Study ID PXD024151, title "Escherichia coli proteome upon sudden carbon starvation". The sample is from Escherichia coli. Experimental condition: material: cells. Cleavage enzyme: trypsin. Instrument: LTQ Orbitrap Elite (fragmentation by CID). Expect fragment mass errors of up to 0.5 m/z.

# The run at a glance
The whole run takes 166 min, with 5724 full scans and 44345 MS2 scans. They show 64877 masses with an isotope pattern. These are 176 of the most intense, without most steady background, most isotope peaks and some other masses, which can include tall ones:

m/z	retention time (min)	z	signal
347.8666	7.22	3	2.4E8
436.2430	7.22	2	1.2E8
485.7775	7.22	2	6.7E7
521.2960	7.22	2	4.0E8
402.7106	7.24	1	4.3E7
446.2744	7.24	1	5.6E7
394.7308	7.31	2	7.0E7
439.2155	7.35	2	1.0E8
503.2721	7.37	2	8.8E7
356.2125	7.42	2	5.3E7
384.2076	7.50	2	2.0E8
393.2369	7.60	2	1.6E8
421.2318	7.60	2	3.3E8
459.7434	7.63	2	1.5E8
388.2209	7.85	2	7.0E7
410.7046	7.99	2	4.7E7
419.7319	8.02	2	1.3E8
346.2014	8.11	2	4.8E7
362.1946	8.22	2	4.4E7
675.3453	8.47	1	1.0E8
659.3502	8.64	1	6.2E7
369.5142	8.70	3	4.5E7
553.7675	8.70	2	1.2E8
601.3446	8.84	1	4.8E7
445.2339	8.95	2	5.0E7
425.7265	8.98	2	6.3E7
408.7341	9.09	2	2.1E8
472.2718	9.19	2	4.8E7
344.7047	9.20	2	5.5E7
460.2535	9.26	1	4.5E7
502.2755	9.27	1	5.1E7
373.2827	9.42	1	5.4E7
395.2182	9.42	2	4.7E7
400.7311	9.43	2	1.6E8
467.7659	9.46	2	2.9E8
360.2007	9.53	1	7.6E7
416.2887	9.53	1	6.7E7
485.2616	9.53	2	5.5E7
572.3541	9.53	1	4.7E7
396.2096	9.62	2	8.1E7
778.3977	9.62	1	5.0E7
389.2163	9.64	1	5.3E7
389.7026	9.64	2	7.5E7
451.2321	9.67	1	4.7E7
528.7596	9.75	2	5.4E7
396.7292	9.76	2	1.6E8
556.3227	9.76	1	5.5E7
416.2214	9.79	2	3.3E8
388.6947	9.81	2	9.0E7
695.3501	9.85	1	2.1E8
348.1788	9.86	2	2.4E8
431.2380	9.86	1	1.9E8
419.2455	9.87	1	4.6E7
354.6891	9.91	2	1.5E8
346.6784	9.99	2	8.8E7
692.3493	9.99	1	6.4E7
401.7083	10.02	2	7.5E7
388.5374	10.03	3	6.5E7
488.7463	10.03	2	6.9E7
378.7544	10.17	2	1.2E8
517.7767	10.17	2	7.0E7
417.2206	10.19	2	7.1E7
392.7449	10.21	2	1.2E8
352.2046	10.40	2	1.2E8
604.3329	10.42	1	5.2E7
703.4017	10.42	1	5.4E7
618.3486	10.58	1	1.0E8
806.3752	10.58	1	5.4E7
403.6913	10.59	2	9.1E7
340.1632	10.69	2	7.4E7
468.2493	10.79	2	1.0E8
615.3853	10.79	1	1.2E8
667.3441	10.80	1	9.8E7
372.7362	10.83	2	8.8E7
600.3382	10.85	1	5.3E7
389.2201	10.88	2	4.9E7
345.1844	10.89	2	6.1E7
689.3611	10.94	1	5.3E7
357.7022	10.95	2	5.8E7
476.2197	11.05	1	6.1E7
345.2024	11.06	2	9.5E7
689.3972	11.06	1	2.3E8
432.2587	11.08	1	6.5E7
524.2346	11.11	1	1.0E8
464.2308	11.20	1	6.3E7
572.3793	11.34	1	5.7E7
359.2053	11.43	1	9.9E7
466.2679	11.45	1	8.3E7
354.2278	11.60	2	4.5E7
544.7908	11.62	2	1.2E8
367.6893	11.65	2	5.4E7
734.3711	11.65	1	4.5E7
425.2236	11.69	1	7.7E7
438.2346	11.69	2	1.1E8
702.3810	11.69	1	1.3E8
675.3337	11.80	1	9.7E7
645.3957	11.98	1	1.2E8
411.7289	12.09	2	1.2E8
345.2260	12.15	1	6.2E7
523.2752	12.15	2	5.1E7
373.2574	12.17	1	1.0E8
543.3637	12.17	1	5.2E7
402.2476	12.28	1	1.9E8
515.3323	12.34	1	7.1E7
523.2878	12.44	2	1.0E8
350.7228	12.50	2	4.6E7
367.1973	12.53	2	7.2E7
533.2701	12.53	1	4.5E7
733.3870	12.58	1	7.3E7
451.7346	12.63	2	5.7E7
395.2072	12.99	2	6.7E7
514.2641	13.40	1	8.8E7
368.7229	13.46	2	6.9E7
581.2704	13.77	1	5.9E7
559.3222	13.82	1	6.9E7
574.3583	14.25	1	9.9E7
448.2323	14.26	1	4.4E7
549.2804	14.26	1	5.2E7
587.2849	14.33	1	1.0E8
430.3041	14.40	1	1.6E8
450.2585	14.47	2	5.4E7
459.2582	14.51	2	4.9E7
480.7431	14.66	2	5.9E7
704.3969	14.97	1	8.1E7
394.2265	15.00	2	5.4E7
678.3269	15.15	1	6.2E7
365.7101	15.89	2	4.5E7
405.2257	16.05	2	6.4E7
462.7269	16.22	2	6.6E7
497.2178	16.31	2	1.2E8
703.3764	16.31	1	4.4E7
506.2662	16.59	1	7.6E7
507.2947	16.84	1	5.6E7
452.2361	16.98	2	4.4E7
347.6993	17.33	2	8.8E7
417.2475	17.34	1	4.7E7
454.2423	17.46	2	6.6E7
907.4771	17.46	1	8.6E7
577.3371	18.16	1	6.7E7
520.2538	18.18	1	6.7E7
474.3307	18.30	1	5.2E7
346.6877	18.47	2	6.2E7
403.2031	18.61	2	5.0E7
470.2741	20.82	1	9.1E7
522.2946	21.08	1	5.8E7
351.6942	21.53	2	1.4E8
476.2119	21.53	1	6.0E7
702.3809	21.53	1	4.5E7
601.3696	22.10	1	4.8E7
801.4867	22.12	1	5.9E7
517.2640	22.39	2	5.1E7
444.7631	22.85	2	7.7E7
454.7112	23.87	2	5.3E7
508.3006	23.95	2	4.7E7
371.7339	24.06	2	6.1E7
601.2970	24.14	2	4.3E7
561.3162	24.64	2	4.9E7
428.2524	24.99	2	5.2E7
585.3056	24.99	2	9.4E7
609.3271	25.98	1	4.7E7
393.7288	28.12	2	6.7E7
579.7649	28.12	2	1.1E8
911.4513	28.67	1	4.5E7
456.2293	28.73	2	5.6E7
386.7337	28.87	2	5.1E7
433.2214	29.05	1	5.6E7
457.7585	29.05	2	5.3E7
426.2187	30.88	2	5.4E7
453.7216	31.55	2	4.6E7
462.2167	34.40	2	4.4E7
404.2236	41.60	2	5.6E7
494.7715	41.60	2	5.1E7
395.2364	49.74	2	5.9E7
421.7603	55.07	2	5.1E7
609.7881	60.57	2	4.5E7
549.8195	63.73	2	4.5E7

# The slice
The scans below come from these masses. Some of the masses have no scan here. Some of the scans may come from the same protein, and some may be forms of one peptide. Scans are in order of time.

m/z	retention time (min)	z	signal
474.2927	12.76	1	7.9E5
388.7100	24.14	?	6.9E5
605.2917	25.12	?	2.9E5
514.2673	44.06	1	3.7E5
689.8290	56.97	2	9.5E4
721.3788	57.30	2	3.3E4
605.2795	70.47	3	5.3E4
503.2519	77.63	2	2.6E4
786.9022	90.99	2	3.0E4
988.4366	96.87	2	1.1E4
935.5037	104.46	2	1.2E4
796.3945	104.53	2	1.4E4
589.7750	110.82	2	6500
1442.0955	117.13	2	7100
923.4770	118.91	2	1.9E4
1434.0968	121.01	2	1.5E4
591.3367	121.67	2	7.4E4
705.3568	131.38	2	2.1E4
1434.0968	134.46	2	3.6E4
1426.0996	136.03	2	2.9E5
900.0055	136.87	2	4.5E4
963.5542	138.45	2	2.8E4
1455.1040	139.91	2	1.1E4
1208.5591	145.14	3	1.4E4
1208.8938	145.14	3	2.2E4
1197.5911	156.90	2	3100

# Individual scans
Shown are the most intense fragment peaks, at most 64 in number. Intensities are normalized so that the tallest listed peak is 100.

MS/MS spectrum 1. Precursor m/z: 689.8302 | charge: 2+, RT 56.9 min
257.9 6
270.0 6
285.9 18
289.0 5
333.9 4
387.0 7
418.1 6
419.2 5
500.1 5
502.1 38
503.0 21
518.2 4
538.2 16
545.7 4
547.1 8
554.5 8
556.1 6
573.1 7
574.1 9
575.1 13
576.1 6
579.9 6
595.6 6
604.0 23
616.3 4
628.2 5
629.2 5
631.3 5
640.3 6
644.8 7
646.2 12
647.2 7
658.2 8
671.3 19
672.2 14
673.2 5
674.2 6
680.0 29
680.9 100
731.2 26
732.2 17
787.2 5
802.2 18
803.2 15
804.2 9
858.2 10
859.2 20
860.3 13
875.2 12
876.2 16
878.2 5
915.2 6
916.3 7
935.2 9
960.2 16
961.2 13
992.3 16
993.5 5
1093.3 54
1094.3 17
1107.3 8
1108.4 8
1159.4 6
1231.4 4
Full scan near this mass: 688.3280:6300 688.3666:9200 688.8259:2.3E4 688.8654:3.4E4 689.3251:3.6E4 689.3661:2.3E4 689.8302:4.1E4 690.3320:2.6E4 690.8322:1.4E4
What each peak is: [(878.2, "y8+"), (935.2, "y9+ +G"), (992.3, "y10+ +G"), (1093.3, "y11+ +T"), (547.1, "y11++"), (640.3, "y12++ +W"), (285.9, "b2+ +VW"), (387.0, "b3+ +T"), (802.2, "b8+"), (538.2, "y11-H2O++"), (257.9, "a2+"), (680.9, "precursor-H2O++"), (1094.3, "y11+ isotope")]
Best match: VWTGGGDEETLSK
Estimated confidence: very strong
Protein: Fumarate hydratase class I, anaerobic (fumB, P14407)

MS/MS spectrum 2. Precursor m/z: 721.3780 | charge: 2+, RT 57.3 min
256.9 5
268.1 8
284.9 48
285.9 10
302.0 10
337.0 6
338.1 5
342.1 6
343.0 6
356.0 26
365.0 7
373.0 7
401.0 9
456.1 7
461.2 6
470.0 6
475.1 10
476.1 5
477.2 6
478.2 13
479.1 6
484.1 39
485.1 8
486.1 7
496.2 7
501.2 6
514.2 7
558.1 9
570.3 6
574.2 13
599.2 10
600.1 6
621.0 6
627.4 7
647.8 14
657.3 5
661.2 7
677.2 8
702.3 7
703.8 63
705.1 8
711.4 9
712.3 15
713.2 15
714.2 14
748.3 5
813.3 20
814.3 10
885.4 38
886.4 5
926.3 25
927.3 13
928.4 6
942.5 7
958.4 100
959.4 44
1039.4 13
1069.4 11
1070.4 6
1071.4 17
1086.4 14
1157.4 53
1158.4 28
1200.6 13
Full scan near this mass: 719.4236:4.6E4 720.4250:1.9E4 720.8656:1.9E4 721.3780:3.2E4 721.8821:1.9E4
What each peak is: [(661.2, "y6+"), (748.3, "y7+ +S"), (958.4, "y9+ +PL"), (1086.4, "y10+ +Q"), (1157.4, "y11+ +A"), (647.8, "y12++ +H"), (284.9, "b2+ +FH"), (356.0, "b3+ +A"), (484.1, "b4+ +Q"), (343.0, "y3-H2O+"), (1069.4, "y10-NH3+"), (677.2, "b6-NH3+"), (256.9, "a2+"), (456.1, "a4+"), (712.3, "precursor-H2O++"), (713.2, "precursor-NH3++"), (485.1, "b4+ isotope"), (959.4, "y9+ isotope"), (1070.4, "y10-NH3+ isotope"), (1158.4, "y11+ isotope")]
Best match: FHAQPLSANDTLK
Estimated confidence: very strong
Protein: ATP-dependent DNA helicase RecG (recG, P24230)

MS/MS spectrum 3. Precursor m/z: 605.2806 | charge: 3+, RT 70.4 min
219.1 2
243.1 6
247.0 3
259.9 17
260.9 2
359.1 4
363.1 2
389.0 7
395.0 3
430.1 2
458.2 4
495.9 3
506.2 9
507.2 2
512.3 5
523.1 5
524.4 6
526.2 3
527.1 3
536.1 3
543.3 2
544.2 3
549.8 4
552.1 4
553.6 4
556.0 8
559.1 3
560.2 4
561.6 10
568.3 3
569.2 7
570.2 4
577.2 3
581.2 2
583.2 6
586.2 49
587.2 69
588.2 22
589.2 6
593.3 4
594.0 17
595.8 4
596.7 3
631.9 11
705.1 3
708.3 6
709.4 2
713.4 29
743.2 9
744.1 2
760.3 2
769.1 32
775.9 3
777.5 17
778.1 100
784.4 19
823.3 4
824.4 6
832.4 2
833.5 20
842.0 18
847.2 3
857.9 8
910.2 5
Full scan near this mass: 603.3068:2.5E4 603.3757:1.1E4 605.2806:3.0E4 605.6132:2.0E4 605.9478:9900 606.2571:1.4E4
What each peak is: [(359.1, "y3+ +ALR"), (506.2, "y4+ +F"), (708.3, "y6+ +TT"), (823.3, "y7+ +D"), (910.2, "y8+ +S"), (581.2, "y10++ +NH"), (631.9, "y11++ +T"), (713.4, "y12++ +Y"), (778.1, "y13++ +E"), (842.0, "y14++ +Q"), (561.6, "y14+++"), (259.9, "b2+ +MQ"), (389.0, "b3+ +E"), (552.1, "b4+ +Y"), (507.2, "y4+ isotope"), (709.4, "y6+ isotope")]
Best match: MQEYTNHSDTTFALR
Estimated confidence: very strong
Protein: Iron(3+)-hydroxamate import ATP-binding protein FhuC (fhuC, P07821)

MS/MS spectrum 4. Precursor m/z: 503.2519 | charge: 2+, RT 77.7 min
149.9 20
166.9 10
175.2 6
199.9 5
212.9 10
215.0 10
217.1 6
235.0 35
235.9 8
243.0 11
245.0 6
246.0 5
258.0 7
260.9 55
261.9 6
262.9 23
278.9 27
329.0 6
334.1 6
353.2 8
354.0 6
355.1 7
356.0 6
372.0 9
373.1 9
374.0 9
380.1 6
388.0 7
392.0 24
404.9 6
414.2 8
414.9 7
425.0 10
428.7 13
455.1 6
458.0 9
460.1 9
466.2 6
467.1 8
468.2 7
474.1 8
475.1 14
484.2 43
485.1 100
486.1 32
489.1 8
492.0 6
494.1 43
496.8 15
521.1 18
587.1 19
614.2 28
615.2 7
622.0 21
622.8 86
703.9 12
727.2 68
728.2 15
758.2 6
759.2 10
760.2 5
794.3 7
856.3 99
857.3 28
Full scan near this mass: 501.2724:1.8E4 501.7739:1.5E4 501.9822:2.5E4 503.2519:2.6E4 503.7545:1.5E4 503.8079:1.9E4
What each peak is: [(149.9, "y1+ +M"), (278.9, "y2+ +E"), (392.0, "y3+ +I"), (521.1, "y4+ +E"), (199.9, "b2+ +AK"), (372.0, "b4+ +GD"), (485.1, "b5+ +I"), (243.0, "b5++"), (614.2, "b6+ +E"), (727.2, "b7+ +I"), (856.3, "b8+ +E"), (428.7, "b8++"), (260.9, "y2-H2O+"), (467.1, "b5-H2O+"), (494.1, "precursor-H2O++"), (486.1, "b5+ isotope"), (615.2, "b6+ isotope"), (728.2, "b7+ isotope"), (857.3, "b8+ isotope")]
Best match: AKGDIEIEM
Estimated confidence: very strong
Protein: Uncharacterized ferredoxin-like protein YfaE (yfaE, P0ABW3)

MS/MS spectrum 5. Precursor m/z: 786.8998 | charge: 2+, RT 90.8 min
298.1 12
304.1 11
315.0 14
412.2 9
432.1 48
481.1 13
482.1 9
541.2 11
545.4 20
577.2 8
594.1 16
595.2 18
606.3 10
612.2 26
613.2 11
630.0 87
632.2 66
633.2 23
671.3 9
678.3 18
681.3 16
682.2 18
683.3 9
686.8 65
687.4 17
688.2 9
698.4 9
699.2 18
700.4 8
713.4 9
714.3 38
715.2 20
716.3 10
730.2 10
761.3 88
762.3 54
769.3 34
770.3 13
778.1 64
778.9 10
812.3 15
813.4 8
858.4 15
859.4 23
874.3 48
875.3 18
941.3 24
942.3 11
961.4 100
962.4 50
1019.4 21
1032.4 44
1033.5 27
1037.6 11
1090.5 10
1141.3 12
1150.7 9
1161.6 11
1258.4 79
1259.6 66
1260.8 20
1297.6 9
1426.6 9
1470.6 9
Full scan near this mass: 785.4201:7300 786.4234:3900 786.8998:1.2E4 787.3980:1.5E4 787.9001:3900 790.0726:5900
What each peak is: [(304.1, "y2+ +ER"), (432.1, "y3+ +Q"), (632.2, "y5+ +SL"), (761.3, "y6+ +E"), (874.3, "y7+ +I"), (961.4, "y8+ +S"), (481.1, "y8++"), (1032.4, "y9+ +A"), (1161.6, "y10+ +E"), (1258.4, "y11+ +P"), (630.0, "y11++"), (686.8, "y12++ +N"), (730.2, "y13++ +S"), (315.0, "b3+ +ISN"), (412.2, "b4+ +P"), (541.2, "b5+ +E"), (612.2, "b6+ +A"), (699.2, "b7+ +S"), (812.3, "b8+ +I"), (941.3, "b9+ +E"), (1141.3, "b11+ +SL"), (298.1, "b3-NH3+"), (594.1, "b6-H2O+"), (595.2, "b6-NH3+"), (682.2, "b7-NH3+"), (778.1, "precursor-H2O++"), (613.2, "b6+ isotope"), (633.2, "y5+ isotope"), (683.3, "b7-NH3+ isotope"), (700.4, "b7+ isotope"), (762.3, "y6+ isotope"), (813.4, "b8+ isotope"), (875.3, "y7+ isotope"), (942.3, "b9+ isotope"), (962.4, "y8+ isotope"), (1033.5, "y9+ isotope"), (1259.6, "y11+ isotope")]
Best match: ISNPEASIESLQER
Estimated confidence: very strong
Protein: Cyclic di-GMP phosphodiesterase PdeH (pdeH, P37646)

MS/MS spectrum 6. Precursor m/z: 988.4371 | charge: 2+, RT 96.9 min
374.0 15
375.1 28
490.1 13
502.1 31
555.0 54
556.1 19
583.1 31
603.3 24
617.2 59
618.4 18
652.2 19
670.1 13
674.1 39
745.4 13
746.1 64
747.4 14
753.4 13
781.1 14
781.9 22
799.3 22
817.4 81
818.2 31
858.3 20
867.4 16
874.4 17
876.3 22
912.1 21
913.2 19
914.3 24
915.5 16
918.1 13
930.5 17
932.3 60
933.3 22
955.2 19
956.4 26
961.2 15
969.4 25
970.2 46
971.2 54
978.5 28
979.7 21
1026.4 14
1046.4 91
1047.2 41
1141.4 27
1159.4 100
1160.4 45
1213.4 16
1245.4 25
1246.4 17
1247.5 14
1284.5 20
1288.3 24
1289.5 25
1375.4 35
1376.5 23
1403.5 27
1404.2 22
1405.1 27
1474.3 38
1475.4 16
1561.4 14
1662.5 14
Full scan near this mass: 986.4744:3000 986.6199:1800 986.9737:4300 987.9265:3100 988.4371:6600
What each peak is: [(374.0, "y3+ +AQR"), (502.1, "y4+ +Q"), (617.2, "y5+ +D"), (746.1, "y6+ +E"), (932.3, "y8+ +DA"), (1046.4, "y9+ +N"), (1288.3, "y11+ +EL"), (1375.4, "y12+ +S"), (867.4, "y16++"), (1474.3, "b14+"), (914.3, "y8-H2O+"), (583.1, "b6-H2O+"), (670.1, "b7-H2O+"), (1026.4, "b10-H2O+"), (1213.4, "b12-NH3+"), (799.3, "b8-H2O+ or y7-H2O+"), (817.4, "y7+ or b8+"), (1141.4, "b11-H2O+ or y10-H2O+"), (1159.4, "y10+ or b11+"), (915.5, "y8-H2O+ isotope"), (933.3, "y8+ isotope"), (1047.2, "y9+ isotope"), (1376.5, "y12+ isotope"), (1475.4, "b14+ isotope")]
Best match: EIGN[-17.0265]GFSELNDAEDQAQR
Estimated confidence: weak
Protein: Lysine--tRNA ligase (lysS, P0A8N3), if the peptide is right

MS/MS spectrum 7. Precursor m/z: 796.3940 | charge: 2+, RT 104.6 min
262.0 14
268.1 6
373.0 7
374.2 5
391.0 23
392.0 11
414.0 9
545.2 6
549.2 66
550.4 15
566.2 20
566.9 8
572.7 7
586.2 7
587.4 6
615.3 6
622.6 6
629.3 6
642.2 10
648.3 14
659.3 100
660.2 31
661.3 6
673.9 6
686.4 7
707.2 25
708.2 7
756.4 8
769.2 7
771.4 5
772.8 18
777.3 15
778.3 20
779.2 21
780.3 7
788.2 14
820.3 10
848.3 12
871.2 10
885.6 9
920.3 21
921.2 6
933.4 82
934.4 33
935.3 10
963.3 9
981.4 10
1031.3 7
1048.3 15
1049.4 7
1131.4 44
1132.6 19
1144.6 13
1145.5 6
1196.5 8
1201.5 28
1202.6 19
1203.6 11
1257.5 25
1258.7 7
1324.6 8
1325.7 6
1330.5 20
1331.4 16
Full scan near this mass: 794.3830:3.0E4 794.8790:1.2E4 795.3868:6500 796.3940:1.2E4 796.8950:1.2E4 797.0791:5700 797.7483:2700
What each peak is: [(262.0, "y2+ +SR"), (391.0, "y3+ +E"), (707.2, "y6+ +SND"), (820.3, "y7+ +I"), (933.4, "y8+ +L"), (1048.3, "y9+ +D"), (1324.6, "y11+ +YL"), (268.1, "b2+ +[-17.0265]-QR"), (659.3, "b5+ +YLD"), (1201.5, "b10+"), (1330.5, "b11+ +E"), (373.0, "y3-H2O+"), (1031.3, "y9-NH3+"), (414.0, "b3-NH3+"), (642.2, "b5-NH3+"), (660.2, "b5+ isotope"), (708.2, "y6+ isotope"), (934.4, "y8+ isotope"), (1049.4, "y9+ isotope"), (1202.6, "b10+ isotope"), (1325.7, "y11+ isotope"), (1331.4, "b11+ isotope")]
Best match: [-17.0265]-QRYLDLISNDESR
Estimated confidence: very strong
Protein: Lysine--tRNA ligase (lysS, P0A8N3)

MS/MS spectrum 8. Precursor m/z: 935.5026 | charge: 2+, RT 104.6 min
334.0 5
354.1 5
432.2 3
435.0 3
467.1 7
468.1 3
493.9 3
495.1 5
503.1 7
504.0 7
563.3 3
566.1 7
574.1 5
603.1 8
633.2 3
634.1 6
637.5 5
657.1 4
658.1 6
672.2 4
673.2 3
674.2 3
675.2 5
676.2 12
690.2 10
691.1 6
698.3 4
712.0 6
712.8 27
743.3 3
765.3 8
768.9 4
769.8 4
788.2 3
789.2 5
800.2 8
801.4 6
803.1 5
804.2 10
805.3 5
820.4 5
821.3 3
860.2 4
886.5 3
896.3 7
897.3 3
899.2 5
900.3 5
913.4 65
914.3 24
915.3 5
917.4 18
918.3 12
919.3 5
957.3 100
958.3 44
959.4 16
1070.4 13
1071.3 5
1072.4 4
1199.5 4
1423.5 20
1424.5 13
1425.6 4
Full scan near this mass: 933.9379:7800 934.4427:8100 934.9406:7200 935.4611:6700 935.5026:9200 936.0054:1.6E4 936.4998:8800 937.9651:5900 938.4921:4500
What each peak is: [(563.3, "y5+"), (860.2, "y8+ +PAE"), (957.3, "y9+ +P"), (1070.4, "y10+ +L"), (1423.5, "y13+ +PQQ"), (712.8, "y13++"), (768.9, "y14++ +L"), (334.0, "b3+ +VAY"), (672.2, "b6+ +LPQ"), (800.2, "b7+ +Q"), (913.4, "b8+ +L"), (675.2, "y6-NH3+"), (896.3, "b8-NH3+"), (897.3, "b8-NH3+ isotope"), (914.3, "b8+ isotope"), (958.3, "y9+ isotope"), (1071.3, "y10+ isotope"), (1424.5, "y13+ isotope")]
Best match: VAYLPQQLPPAEGMTVR
Estimated confidence: strong
Protein: Iron(3+)-hydroxamate import ATP-binding protein FhuC (fhuC, P07821)

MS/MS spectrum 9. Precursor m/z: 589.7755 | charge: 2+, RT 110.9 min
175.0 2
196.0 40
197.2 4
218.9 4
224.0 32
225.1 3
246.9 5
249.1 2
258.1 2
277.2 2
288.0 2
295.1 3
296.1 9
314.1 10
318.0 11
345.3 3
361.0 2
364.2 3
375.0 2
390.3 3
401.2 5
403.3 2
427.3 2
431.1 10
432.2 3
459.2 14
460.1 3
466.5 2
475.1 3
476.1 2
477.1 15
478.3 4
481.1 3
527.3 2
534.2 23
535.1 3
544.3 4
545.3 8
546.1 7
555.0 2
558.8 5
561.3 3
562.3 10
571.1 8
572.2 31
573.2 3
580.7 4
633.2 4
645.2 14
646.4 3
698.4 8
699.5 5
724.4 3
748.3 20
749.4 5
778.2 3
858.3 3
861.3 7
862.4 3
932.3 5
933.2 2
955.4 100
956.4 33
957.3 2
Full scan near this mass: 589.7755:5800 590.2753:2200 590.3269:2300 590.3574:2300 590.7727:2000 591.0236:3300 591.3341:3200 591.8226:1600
What each peak is: [(175.0, "y1+ +R"), (534.2, "y4+ +PMM"), (633.2, "y5+ +V"), (748.3, "y6+ +D"), (861.3, "y7+ +L"), (932.3, "y8+ +A"), (246.9, "b2+ +DM"), (318.0, "b3+ +A"), (431.1, "b4+ +L"), (546.1, "b5+ +D"), (645.2, "b6+ +V"), (218.9, "a2+"), (580.7, "precursor-H2O++"), (432.2, "b4+ isotope"), (535.1, "y4+ isotope"), (646.4, "b6+ isotope"), (749.4, "y6+ isotope"), (862.4, "y7+ isotope"), (933.2, "y8+ isotope")]
Best match: DMALDVPMMR
Estimated confidence: very strong
Protein: ATP-dependent DNA helicase RecG (recG, P24230)

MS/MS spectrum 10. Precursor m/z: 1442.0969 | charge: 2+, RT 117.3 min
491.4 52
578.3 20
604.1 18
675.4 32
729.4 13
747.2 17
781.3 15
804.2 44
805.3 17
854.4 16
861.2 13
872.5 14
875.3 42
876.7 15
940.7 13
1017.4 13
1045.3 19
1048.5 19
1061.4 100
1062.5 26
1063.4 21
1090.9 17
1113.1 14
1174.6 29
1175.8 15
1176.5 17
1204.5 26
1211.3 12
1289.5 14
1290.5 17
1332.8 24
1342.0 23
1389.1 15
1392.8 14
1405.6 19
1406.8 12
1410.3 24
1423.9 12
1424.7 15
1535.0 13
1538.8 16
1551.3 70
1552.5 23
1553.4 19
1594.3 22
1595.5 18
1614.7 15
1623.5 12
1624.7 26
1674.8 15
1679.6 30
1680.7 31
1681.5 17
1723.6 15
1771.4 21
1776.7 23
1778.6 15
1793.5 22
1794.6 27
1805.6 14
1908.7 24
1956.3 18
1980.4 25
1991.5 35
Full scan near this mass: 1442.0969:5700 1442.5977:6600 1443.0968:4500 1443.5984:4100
What each peak is: [(491.4, "y4+"), (604.1, "y5+ +L"), (675.4, "y6+ +A"), (804.2, "y7+ +E"), (875.3, "y8+ +A"), (1061.4, "y9+ +W"), (1174.6, "y10+ +L"), (1289.5, "y11+ +D"), (1551.3, "y13+ +M[+15.9949]D"), (1679.6, "y15+ +GA"), (1793.5, "y16+ +N"), (861.2, "b8+"), (1204.5, "b11+ +DNN"), (1594.3, "b15+"), (1776.7, "y16-NH3+"), (1805.6, "b17-NH3+"), (1991.5, "b18-NH3+"), (1794.6, "a17+"), (805.3, "y7+ isotope"), (1062.5, "y9+ isotope"), (1595.5, "b15+ isotope"), (1680.7, "y15+ isotope")]
Best match: SDM[+15.9949]NNPADDNNGAM[+15.9949]DDLWAEALSEQK
Estimated confidence: very strong
Protein: Flagellar motor switch protein FliN (fliN, P15070)

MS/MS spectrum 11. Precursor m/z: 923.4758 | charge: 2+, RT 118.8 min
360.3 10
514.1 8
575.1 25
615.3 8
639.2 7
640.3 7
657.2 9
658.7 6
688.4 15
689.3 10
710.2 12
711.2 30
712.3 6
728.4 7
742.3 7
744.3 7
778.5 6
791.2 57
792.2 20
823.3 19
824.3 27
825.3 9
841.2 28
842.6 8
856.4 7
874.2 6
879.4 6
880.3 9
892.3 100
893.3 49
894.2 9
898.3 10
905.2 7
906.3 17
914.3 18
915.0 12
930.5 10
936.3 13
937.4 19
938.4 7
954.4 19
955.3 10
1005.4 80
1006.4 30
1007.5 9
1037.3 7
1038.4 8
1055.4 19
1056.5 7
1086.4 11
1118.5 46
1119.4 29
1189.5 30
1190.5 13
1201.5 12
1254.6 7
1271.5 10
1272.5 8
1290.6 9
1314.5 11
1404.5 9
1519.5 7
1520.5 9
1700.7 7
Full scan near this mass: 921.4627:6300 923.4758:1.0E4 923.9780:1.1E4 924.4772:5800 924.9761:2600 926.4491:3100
What each peak is: [(575.1, "y5+"), (688.4, "y6+ +L"), (791.2, "y7+ +C"), (892.3, "y8+ +T"), (1005.4, "y9+ +L"), (1118.5, "y10+ +L"), (1189.5, "y11+ +A"), (1290.6, "y12+ +T"), (1404.5, "y13+ +N"), (1519.5, "y14+ +D"), (657.2, "b7+"), (841.2, "b9+ +AL"), (954.4, "b10+ +L"), (1055.4, "b11+ +T"), (1271.5, "b13+ +CL"), (874.2, "y8-H2O+"), (1700.7, "y16-NH3+"), (639.2, "b7-H2O+"), (710.2, "b8-H2O+"), (711.2, "b8-NH3+"), (823.3, "b9-H2O+"), (824.3, "b9-NH3+"), (936.3, "b10-H2O+"), (937.4, "b10-NH3+"), (1037.3, "b11-H2O+"), (1038.4, "b11-NH3+"), (1254.6, "b13-NH3+"), (914.3, "precursor-H2O++"), (712.3, "b8-NH3+ isotope"), (792.2, "y7+ isotope"), (825.3, "b9-NH3+ isotope"), (893.3, "y8+ isotope"), (938.4, "b10-NH3+ isotope"), (955.3, "b10+ isotope"), (1006.4, "y9+ isotope"), (1056.5, "b11+ isotope"), (1119.4, "y10+ isotope"), (1190.5, "y11+ isotope")]
Best match: GAVVDNTALLTCLNEGQK
Estimated confidence: very strong
Protein: Erythronate-4-phosphate dehydrogenase (pdxB, P05459)

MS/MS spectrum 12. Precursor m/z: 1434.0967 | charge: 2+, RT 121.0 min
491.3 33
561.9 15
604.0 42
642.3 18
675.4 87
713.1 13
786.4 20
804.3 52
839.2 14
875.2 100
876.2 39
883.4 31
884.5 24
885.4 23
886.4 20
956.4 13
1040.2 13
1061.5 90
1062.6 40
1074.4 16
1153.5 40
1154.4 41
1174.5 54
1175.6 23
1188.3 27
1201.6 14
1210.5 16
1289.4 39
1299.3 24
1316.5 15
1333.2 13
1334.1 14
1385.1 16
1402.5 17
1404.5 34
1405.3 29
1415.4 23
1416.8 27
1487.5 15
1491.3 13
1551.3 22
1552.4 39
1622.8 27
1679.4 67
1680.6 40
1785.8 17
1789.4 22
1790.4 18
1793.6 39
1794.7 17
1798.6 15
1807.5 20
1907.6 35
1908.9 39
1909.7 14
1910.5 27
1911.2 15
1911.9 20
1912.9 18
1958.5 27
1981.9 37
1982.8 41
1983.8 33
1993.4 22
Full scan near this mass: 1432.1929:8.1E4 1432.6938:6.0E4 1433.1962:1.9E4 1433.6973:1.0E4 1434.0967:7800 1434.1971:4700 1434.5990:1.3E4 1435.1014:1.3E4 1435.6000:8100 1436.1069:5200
Relative to scan 10, the neutral mass is about 16.00 Da lighter. The peaks in common include scan 10's y7+, y8+, y9+, y10+, y11+, y13+, y15+ and y16+. Shifted by that mass: that scan's b11+ to 1188.3.
What each peak is: [(491.3, "y4+"), (604.0, "y5+ +L"), (675.4, "y6+ +A"), (804.3, "y7+ +E"), (875.2, "y8+ +A"), (1061.5, "y9+ +W"), (1174.5, "y10+ +L"), (1289.4, "y11+ +D"), (1404.5, "y12+ +D"), (1551.3, "y13+ +M[+15.9949]"), (1622.8, "y14+ +A"), (1679.4, "y15+ +G"), (1793.6, "y16+ +N"), (1907.6, "y17+ +N"), (1153.5, "y21++"), (1210.5, "y22++ +N"), (1333.2, "y24++ +MN"), (561.9, "b5+"), (1074.4, "b10+"), (1188.3, "b11+ +N"), (1316.5, "b13+ +GA"), (1201.6, "y22-H2O++"), (713.1, "b7-NH3+"), (1299.3, "b13-NH3+"), (1789.4, "b17-NH3+"), (876.2, "y8+ isotope"), (1062.6, "y9+ isotope"), (1175.6, "y10+ isotope"), (1680.6, "y15+ isotope"), (1790.4, "b17-NH3+ isotope"), (1794.7, "y16+ isotope")]
Best match: SDMNNPADDNNGAM[+15.9949]DDLWAEALSEQK
Estimated confidence: very strong
Protein: Flagellar motor switch protein FliN (fliN, P15070)

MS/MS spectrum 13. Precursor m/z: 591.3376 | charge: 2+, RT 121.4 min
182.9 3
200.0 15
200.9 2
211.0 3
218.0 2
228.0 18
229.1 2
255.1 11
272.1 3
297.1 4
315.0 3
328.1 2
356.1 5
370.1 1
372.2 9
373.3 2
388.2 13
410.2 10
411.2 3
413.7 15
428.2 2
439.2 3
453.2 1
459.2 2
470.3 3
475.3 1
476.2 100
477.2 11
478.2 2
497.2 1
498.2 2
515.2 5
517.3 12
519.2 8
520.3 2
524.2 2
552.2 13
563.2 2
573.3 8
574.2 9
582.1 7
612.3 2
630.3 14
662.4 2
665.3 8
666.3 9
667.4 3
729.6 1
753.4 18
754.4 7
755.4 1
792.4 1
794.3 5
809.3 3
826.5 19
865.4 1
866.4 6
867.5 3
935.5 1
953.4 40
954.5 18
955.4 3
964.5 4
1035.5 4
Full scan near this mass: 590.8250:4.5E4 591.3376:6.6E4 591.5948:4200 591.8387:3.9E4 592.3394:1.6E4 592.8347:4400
What each peak is: no assignments
Best match: unknown

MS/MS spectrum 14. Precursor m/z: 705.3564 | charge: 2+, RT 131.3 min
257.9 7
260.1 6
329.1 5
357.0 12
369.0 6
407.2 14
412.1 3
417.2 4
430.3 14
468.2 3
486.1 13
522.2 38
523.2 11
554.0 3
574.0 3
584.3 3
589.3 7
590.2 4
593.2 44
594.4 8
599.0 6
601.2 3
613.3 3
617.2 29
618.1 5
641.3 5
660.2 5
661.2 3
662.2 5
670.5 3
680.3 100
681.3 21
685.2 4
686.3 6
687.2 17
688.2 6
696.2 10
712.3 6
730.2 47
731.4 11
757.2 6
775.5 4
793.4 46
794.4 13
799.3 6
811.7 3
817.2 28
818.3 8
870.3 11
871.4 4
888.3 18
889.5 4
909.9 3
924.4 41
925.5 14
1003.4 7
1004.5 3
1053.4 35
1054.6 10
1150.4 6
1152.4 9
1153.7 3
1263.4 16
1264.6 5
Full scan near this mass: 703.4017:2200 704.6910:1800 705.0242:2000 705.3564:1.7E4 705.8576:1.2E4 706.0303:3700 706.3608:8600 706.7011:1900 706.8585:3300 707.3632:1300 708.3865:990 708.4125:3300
What each peak is: [(260.1, "y2+ +LK"), (407.2, "y3+ +F"), (522.2, "y4+ +D"), (593.2, "y5+ +A"), (680.3, "y6+ +S"), (793.4, "y7+ +L"), (924.4, "y8+ +M"), (1053.4, "y9+ +E"), (1152.4, "y10+ +V"), (641.3, "y11++ +E"), (257.9, "b3+ +GAE"), (357.0, "b4+ +V"), (486.1, "b5+ +E"), (617.2, "b6+ +M"), (730.2, "b7+ +L"), (817.2, "b8+ +S"), (888.3, "b9+ +A"), (1003.4, "b10+ +D"), (1150.4, "b11+ +F"), (1263.4, "b12+ +L"), (662.2, "y6-H2O+"), (468.2, "b5-H2O+"), (712.3, "b7-H2O+"), (799.3, "b8-H2O+"), (870.3, "b9-H2O+"), (329.1, "a4+"), (589.3, "a6+"), (696.2, "precursor-H2O++"), (523.2, "y4+ isotope"), (594.4, "y5+ isotope"), (618.1, "b6+ isotope"), (681.3, "y6+ isotope"), (731.4, "b7+ isotope"), (794.4, "y7+ isotope"), (818.3, "b8+ isotope"), (871.4, "b9-H2O+ isotope"), (889.5, "b9+ isotope"), (925.5, "y8+ isotope"), (1004.5, "b10+ isotope"), (1054.6, "y9+ isotope")]
Best match: GAEVEMLSADFLK
Estimated confidence: very strong
Protein: Lipid-A-disaccharide synthase (lpxB, Q8X8X7)

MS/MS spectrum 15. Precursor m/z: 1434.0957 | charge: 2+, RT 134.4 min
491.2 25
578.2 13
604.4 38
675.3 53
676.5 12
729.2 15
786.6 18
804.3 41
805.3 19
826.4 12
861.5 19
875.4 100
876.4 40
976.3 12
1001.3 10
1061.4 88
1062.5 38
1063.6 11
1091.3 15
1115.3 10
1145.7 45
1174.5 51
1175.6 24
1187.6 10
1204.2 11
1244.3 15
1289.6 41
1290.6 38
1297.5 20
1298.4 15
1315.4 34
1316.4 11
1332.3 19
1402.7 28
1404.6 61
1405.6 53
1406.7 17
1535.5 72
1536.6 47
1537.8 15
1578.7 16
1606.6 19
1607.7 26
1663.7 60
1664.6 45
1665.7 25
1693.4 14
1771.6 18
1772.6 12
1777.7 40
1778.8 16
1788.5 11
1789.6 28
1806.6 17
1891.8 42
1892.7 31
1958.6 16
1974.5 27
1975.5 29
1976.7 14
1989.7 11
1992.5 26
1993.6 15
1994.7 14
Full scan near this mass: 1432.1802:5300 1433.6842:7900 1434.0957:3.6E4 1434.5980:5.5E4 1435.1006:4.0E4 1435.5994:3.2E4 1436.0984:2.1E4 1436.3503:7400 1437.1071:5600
Same precursor as scan 12, but 13 min later. A modification may sit on another residue here, which would move the fragments between the two sites. Recurring here: that scan's y5+, y6+, y7+, y8+, y9+, y10+, y11+ and y12+.
What each peak is: [(491.2, "y4+"), (604.4, "y5+ +L"), (675.3, "y6+ +A"), (804.3, "y7+ +E"), (875.4, "y8+ +A"), (1061.4, "y9+ +W"), (1174.5, "y10+ +L"), (1289.6, "y11+ +D"), (1404.6, "y12+ +D"), (1535.5, "y13+ +M"), (1606.6, "y14+ +A"), (1663.7, "y15+ +G"), (1777.7, "y16+ +N"), (1891.8, "y17+ +N"), (1145.7, "y21++"), (578.2, "b5+"), (976.3, "b9+"), (1204.2, "b11+ +NN"), (1332.3, "b13+ +GA"), (1693.4, "b16+ +MDD"), (1806.6, "b17+ +L"), (1989.7, "y18-NH3+"), (729.2, "b7-NH3+"), (1244.3, "b12-NH3+"), (1315.4, "b13-NH3+"), (1788.5, "b17-H2O+"), (1789.6, "b17-NH3+"), (805.3, "y7+ isotope"), (876.4, "y8+ isotope"), (1062.5, "y9+ isotope"), (1175.6, "y10+ isotope"), (1290.6, "y11+ isotope"), (1316.4, "b13-NH3+ isotope"), (1405.6, "y12+ isotope"), (1536.6, "y13+ isotope"), (1664.6, "y15+ isotope"), (1778.8, "y16+ isotope"), (1892.7, "y17+ isotope")]
Best match: SDM[+15.9949]NNPADDNNGAMDDLWAEALSEQK
Estimated confidence: very strong
Protein: Flagellar motor switch protein FliN (fliN, P15070)

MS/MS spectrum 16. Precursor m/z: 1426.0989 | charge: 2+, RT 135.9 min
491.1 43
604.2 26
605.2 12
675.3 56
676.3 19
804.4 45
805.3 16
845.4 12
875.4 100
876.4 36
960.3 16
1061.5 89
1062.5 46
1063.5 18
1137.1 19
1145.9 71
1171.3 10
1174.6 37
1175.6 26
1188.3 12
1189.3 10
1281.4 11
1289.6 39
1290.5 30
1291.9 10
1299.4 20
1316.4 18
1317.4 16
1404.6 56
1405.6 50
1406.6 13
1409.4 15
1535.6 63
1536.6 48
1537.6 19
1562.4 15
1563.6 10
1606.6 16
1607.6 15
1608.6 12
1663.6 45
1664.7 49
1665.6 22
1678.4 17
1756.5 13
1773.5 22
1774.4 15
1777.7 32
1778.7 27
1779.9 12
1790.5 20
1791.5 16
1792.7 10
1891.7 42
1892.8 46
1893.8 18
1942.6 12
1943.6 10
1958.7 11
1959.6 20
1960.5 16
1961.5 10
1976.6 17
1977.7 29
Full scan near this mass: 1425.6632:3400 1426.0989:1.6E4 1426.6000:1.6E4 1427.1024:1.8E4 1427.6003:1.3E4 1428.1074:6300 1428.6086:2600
Compared with scan 15, this peptide measures about 15.99 Da lighter. Shared peaks include that scan's y11+, y12+, y13+, y14+, y15+, y16+, y17+ and y21++. Moved by the same mass: scan 15's b9+ to 960.3, b11+ to 1188.3, b13+ to 1316.4, b17+ to 1790.5.
What each peak is: [(491.1, "y4+"), (604.2, "y5+ +L"), (675.3, "y6+ +A"), (804.4, "y7+ +E"), (875.4, "y8+ +A"), (1061.5, "y9+ +W"), (1174.6, "y10+ +L"), (1289.6, "y11+ +D"), (1404.6, "y12+ +D"), (1535.6, "y13+ +M"), (1606.6, "y14+ +A"), (1663.6, "y15+ +G"), (1777.7, "y16+ +N"), (1891.7, "y17+ +N"), (1145.9, "y21++"), (845.4, "b8+"), (960.3, "b9+ +D"), (1188.3, "b11+ +NN"), (1316.4, "b13+ +GA"), (1562.4, "b15+ +MD"), (1790.5, "b17+ +DL"), (1976.6, "b18+ +W"), (1171.3, "b11-NH3+"), (1299.4, "b13-NH3+"), (1773.5, "b17-NH3+"), (1958.7, "b18-H2O+"), (1959.6, "b18-NH3+"), (605.2, "y5+ isotope"), (676.3, "y6+ isotope"), (805.3, "y7+ isotope"), (876.4, "y8+ isotope"), (1062.5, "y9+ isotope"), (1175.6, "y10+ isotope"), (1189.3, "b11+ isotope"), (1290.5, "y11+ isotope"), (1317.4, "b13+ isotope"), (1405.6, "y12+ isotope"), (1536.6, "y13+ isotope"), (1563.6, "b15+ isotope"), (1607.6, "y14+ isotope"), (1664.7, "y15+ isotope"), (1774.4, "b17-NH3+ isotope"), (1778.7, "y16+ isotope"), (1791.5, "b17+ isotope"), (1892.8, "y17+ isotope"), (1960.5, "b18-NH3+ isotope")]
Best match: SDMNNPADDNNGAMDDLWAEALSEQK
Estimated confidence: very strong
Protein: Flagellar motor switch protein FliN (fliN, P15070)

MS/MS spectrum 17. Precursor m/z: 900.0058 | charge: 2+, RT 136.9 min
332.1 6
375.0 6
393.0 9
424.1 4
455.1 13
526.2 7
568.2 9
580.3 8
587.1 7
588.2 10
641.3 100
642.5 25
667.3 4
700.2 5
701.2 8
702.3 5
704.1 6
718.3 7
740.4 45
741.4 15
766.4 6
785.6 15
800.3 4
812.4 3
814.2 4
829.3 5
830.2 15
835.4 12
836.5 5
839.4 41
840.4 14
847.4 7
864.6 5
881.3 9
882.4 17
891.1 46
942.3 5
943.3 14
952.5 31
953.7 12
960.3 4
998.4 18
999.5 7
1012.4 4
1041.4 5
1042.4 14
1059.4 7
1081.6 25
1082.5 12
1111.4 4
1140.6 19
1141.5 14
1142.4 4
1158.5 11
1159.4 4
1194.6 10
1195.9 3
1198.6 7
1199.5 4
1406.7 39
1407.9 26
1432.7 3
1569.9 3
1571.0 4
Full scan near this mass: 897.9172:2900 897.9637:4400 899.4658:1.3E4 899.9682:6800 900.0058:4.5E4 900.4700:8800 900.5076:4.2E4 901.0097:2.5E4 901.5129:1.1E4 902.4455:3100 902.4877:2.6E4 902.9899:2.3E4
What each peak is: [(332.1, "y3+ +NAK"), (641.3, "y6+ +PLV"), (740.4, "y7+ +V"), (839.4, "y8+ +V"), (952.5, "y9+ +I"), (1081.6, "y10+ +E"), (1194.6, "y11+ +L"), (1406.7, "y13+ +PD"), (1569.9, "y14+ +Y"), (785.6, "y14++"), (393.0, "b3+ +QTY"), (718.3, "b6+ +PDL"), (847.4, "b7+ +E"), (960.3, "b8+ +I"), (1059.4, "b9+ +V"), (1158.5, "b10+ +V"), (526.2, "y5-H2O+"), (375.0, "b3-H2O+"), (587.1, "b5-H2O+"), (588.2, "b5-NH3+"), (700.2, "b6-H2O+"), (701.2, "b6-NH3+"), (829.3, "b7-H2O+"), (830.2, "b7-NH3+"), (942.3, "b8-H2O+"), (943.3, "b8-NH3+"), (1041.4, "b9-H2O+"), (1042.4, "b9-NH3+"), (1140.6, "b10-H2O+"), (891.1, "precursor-H2O++"), (642.5, "y6+ isotope"), (702.3, "b6-NH3+ isotope"), (741.4, "y7+ isotope"), (840.4, "y8+ isotope"), (953.7, "y9+ isotope"), (1082.5, "y10+ isotope"), (1159.4, "b10+ isotope"), (1571.0, "y14+ isotope")]
Best match: QTYPDLEIVVPLVNAK
Estimated confidence: very strong
Protein: Lipid-A-disaccharide synthase (lpxB, Q8X8X7)

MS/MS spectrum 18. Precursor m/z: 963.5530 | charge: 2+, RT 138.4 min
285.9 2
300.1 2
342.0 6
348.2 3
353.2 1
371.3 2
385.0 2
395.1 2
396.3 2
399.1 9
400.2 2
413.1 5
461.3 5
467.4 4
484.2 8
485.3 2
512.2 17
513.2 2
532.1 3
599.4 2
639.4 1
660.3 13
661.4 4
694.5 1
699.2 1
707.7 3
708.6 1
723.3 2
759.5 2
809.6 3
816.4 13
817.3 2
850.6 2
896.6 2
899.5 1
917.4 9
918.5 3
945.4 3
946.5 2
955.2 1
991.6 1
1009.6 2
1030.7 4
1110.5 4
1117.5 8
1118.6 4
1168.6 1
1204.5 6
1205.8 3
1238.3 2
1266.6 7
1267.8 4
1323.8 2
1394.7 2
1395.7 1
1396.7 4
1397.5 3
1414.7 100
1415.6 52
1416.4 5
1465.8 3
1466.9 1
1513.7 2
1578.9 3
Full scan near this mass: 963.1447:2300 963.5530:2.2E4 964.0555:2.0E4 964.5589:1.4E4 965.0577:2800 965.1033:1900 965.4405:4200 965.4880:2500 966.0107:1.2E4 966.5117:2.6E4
What each peak is: [(348.2, "y3+ +SNK"), (461.3, "y4+ +L"), (532.1, "y5+ +A"), (660.3, "y7+ +GA"), (816.4, "y9+ +GV"), (917.4, "y10+ +T"), (1117.5, "y12+ +SL"), (1204.5, "y13+ +S"), (1414.7, "y15+ +PL"), (707.7, "y15++"), (342.0, "b3+ +LLD"), (413.1, "b4+ +A"), (512.2, "b5+ +V"), (896.6, "b9+"), (1110.5, "b11+ +LT"), (1266.6, "b13+ +GV"), (1465.8, "b16+ +GAA"), (1578.9, "b17+ +L"), (1396.7, "y15-H2O+"), (395.1, "b4-H2O+"), (484.2, "a5+"), (513.2, "b5+ isotope"), (661.4, "y7+ isotope"), (817.3, "y9+ isotope"), (918.5, "y10+ isotope"), (1118.6, "y12+ isotope"), (1267.8, "b13+ isotope"), (1415.6, "y15+ isotope"), (1466.9, "b16+ isotope")]
Best match: LLDAVPLSSLTGVGAALSNK
Estimated confidence: very strong
Protein: ATP-dependent DNA helicase RecG (recG, P24230)

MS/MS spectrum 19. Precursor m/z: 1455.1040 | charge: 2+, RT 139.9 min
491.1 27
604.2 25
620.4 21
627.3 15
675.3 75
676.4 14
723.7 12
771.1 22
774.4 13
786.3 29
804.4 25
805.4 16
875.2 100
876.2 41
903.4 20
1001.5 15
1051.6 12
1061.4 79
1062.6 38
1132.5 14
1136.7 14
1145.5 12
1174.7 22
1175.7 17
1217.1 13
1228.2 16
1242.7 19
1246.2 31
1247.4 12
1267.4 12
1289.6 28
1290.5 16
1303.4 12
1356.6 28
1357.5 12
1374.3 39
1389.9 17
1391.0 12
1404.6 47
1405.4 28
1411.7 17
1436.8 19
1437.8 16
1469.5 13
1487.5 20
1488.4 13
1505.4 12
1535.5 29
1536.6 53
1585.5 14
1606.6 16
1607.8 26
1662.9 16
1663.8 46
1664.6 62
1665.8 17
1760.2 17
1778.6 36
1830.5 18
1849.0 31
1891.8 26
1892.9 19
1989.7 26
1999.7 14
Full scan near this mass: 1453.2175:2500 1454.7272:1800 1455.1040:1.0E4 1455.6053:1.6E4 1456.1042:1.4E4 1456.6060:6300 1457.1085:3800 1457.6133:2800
Relative to scan 10, the neutral mass is about 26.01 Da heavier. Recurring here: that scan's y4+, y5+, y6+, y7+, y8+, y9+, y10+ and y11+.
What each peak is: [(491.1, "y4+"), (604.2, "y5+ +L"), (675.3, "y6+ +A"), (804.4, "y7+ +E"), (875.2, "y8+ +A"), (1061.4, "y9+ +W"), (1174.7, "y10+ +L"), (1289.6, "y11+ +D"), (1404.6, "y12+ +D"), (1535.5, "y13+ +M"), (1606.6, "y14+ +A"), (1663.8, "y15+ +G"), (1891.8, "y17+ +NN"), (1145.5, "y21++"), (903.4, "b8+"), (1246.2, "b11+ +DNN"), (1303.4, "b12+ +G"), (1374.3, "b13+ +A"), (1505.4, "b14+ +M"), (786.3, "y7-H2O+"), (1989.7, "y18-NH3+"), (771.1, "b7-NH3+"), (1228.2, "b11-H2O+"), (1487.5, "b14-H2O+"), (1830.5, "b17-H2O+"), (676.4, "y6+ isotope"), (805.4, "y7+ isotope"), (876.2, "y8+ isotope"), (1062.6, "y9+ isotope"), (1175.7, "y10+ isotope"), (1247.4, "b11+ isotope"), (1290.5, "y11+ isotope"), (1405.4, "y12+ isotope"), (1892.9, "y17+ isotope")]
Best match: [+42.0106]-SDM[+15.9949]NNPADDNNGAMDDLWAEALSEQK
Estimated confidence: very strong
Protein: Flagellar motor switch protein FliN (fliN, P15070)

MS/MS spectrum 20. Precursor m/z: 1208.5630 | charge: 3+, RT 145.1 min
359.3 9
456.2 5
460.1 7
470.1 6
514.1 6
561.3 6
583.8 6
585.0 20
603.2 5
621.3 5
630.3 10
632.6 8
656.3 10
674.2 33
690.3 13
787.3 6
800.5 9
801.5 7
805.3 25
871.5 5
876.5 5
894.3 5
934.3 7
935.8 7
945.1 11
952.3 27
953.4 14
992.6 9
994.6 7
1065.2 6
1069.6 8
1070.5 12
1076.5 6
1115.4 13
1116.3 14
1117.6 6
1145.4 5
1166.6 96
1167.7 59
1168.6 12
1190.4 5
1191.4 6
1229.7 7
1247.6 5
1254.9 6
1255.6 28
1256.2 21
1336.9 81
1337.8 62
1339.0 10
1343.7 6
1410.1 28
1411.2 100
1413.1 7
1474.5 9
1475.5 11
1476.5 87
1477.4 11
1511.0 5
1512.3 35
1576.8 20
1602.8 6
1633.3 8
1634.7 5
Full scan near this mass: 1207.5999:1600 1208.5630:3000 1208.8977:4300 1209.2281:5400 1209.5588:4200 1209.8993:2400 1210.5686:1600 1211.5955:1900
What each peak is: [(460.1, "y4+"), (630.3, "y6+ +GI"), (800.5, "y8+ +GL"), (871.5, "y9+ +A"), (1069.6, "y11+ +PT"), (1166.6, "y12+ +P"), (583.8, "y12++"), (1602.8, "y16+"), (1255.6, "y24++"), (1410.1, "y26++ +FY"), (1475.5, "y27++ +M"), (1633.3, "y30++ +DEA"), (603.2, "b6+"), (674.2, "b7+ +A"), (805.3, "b8+ +M"), (952.3, "b9+ +F"), (1115.4, "b10+ +Y"), (1474.5, "b13+ +DED"), (1229.7, "b22++"), (1413.1, "b26++"), (656.3, "b7-H2O+"), (787.3, "b8-H2O+"), (934.3, "b9-H2O+"), (1336.9, "y25++ or y14+"), (953.4, "b9+ isotope"), (1167.7, "y12+ isotope")]
Best match: DAGDDEAMFYDEDYVTALEHGLPPTAGLGIGIDR
Estimated confidence: strong
Protein: Lysine--tRNA ligase (lysS, P0A8N3)

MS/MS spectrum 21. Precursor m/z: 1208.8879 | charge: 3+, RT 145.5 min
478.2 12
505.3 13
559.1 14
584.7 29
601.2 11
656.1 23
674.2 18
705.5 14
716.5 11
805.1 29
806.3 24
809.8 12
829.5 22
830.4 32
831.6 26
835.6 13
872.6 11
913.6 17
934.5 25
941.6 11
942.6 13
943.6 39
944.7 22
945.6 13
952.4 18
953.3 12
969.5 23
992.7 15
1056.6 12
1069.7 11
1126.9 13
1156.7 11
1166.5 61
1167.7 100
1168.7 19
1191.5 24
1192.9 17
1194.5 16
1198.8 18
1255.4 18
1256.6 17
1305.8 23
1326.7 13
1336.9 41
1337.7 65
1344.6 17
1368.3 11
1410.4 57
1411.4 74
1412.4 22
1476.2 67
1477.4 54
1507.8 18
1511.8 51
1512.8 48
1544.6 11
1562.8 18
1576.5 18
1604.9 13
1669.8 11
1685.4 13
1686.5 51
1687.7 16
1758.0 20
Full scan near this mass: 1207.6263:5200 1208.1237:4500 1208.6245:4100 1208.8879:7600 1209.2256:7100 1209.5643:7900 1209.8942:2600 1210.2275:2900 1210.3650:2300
What each peak is: no assignments
Best match: unidentified

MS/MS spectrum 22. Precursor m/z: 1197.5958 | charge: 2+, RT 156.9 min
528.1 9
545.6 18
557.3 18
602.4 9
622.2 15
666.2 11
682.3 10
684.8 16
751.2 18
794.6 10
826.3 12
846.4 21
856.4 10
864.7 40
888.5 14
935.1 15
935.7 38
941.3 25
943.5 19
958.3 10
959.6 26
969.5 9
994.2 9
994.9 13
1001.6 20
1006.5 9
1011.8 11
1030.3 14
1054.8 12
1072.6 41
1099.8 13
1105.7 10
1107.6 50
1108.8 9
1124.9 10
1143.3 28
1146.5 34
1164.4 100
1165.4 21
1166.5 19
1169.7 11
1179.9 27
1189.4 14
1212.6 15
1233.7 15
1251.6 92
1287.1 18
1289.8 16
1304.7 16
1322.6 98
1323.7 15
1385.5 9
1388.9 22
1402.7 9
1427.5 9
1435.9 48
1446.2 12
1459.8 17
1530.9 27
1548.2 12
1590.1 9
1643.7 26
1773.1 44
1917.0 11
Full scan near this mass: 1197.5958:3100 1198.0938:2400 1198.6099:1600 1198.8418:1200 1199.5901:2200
What each peak is: [(622.2, "y5+"), (751.2, "y6+ +E"), (864.7, "y7+ +L"), (935.7, "y8+ +A"), (1006.5, "y9+ +A"), (1107.6, "y10+ +T"), (1164.4, "y11+ +G"), (1251.6, "y12+ +S"), (1322.6, "y13+ +A"), (1435.9, "y14+ +L"), (846.4, "b9+"), (959.6, "b10+ +L"), (1072.6, "b11+ +L"), (1388.9, "b15+"), (1459.8, "b16+ +A"), (1530.9, "b17+ +A"), (1643.7, "b18+ +L"), (1773.1, "b19+ +E"), (1146.5, "y11-H2O+"), (1233.7, "y12-H2O+"), (1304.7, "y13-H2O+"), (1054.8, "b11-H2O+"), (1212.6, "b13-H2O+"), (1165.4, "y11+ isotope"), (1323.7, "y13+ isotope")]
Best match: EAMVASDAALLASGTAALEC[+57.0215]MLAK
Estimated confidence: strong
Protein: Lipid-A-disaccharide synthase (lpxB, Q8X8X7)

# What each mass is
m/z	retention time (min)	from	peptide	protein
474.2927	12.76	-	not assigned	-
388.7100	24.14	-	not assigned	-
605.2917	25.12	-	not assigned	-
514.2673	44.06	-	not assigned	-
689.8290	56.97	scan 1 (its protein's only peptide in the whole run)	VWTGGGDEETLSK	fumB (rests on one peptide)
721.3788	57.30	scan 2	FHAQPLSANDTLK	recG
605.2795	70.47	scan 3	MQEYTNHSDTTFALR	fhuC
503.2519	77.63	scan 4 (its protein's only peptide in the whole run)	AKGDIEIEM	yfaE (rests on one peptide)
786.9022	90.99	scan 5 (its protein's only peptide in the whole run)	ISNPEASIESLQER	pdeH (rests on one peptide)
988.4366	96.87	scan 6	EIGN[-17.0265]GFSELNDAEDQAQR (uncertain)	lysS, if the peptide is right
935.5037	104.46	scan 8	VAYLPQQLPPAEGMTVR	fhuC
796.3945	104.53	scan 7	[-17.0265]-QRYLDLISNDESR	lysS
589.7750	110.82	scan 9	DMALDVPMMR	recG
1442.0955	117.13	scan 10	SDM[+15.9949]NNPADDNNGAM[+15.9949]DDLWAEALSEQK	fliN
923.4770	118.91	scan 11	GAVVDNTALLTCLNEGQK	pdxB
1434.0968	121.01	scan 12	SDMNNPADDNNGAM[+15.9949]DDLWAEALSEQK	fliN
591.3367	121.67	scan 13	not assigned	-
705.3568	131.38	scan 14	GAEVEMLSADFLK	lpxB
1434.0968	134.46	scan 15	SDM[+15.9949]NNPADDNNGAMDDLWAEALSEQK	fliN
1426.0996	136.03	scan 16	SDMNNPADDNNGAMDDLWAEALSEQK	fliN
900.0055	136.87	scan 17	QTYPDLEIVVPLVNAK	lpxB
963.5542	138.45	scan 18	LLDAVPLSSLTGVGAALSNK	recG
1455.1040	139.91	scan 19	[+42.0106]-SDM[+15.9949]NNPADDNNGAMDDLWAEALSEQK	fliN
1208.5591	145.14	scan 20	DAGDDEAMFYDEDYVTALEHGLPPTAGLGIGIDR	lysS
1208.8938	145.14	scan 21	not assigned	-
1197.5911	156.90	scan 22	EAMVASDAALLASGTAALEC[+57.0215]MLAK	lpxB

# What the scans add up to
- Scans 2, 9 and 18: 3 peptides of ATP-dependent DNA helicase RecG (recG, P24230). These scans cover residues 5-24, 246-258 and 283-292 of its 693 residues.
- Scans 3 and 8: 2 peptides of Iron(3+)-hydroxamate import ATP-binding protein FhuC (fhuC, P07821). These scans cover residues 1-15 and 87-103 of its 265 residues.
- Scans 7 and 20: 2 peptides of Lysine--tRNA ligase (lysS, P0A8N3). These scans cover residues 169-181 and 448-481 of its 505 residues. Scan 6 may belong here too.
- Scans 14, 17 and 22: 3 peptides of Lipid-A-disaccharide synthase (lpxB, Q8X8X7). These scans cover residues 202-214, 221-236 and 263-286 of its 382 residues.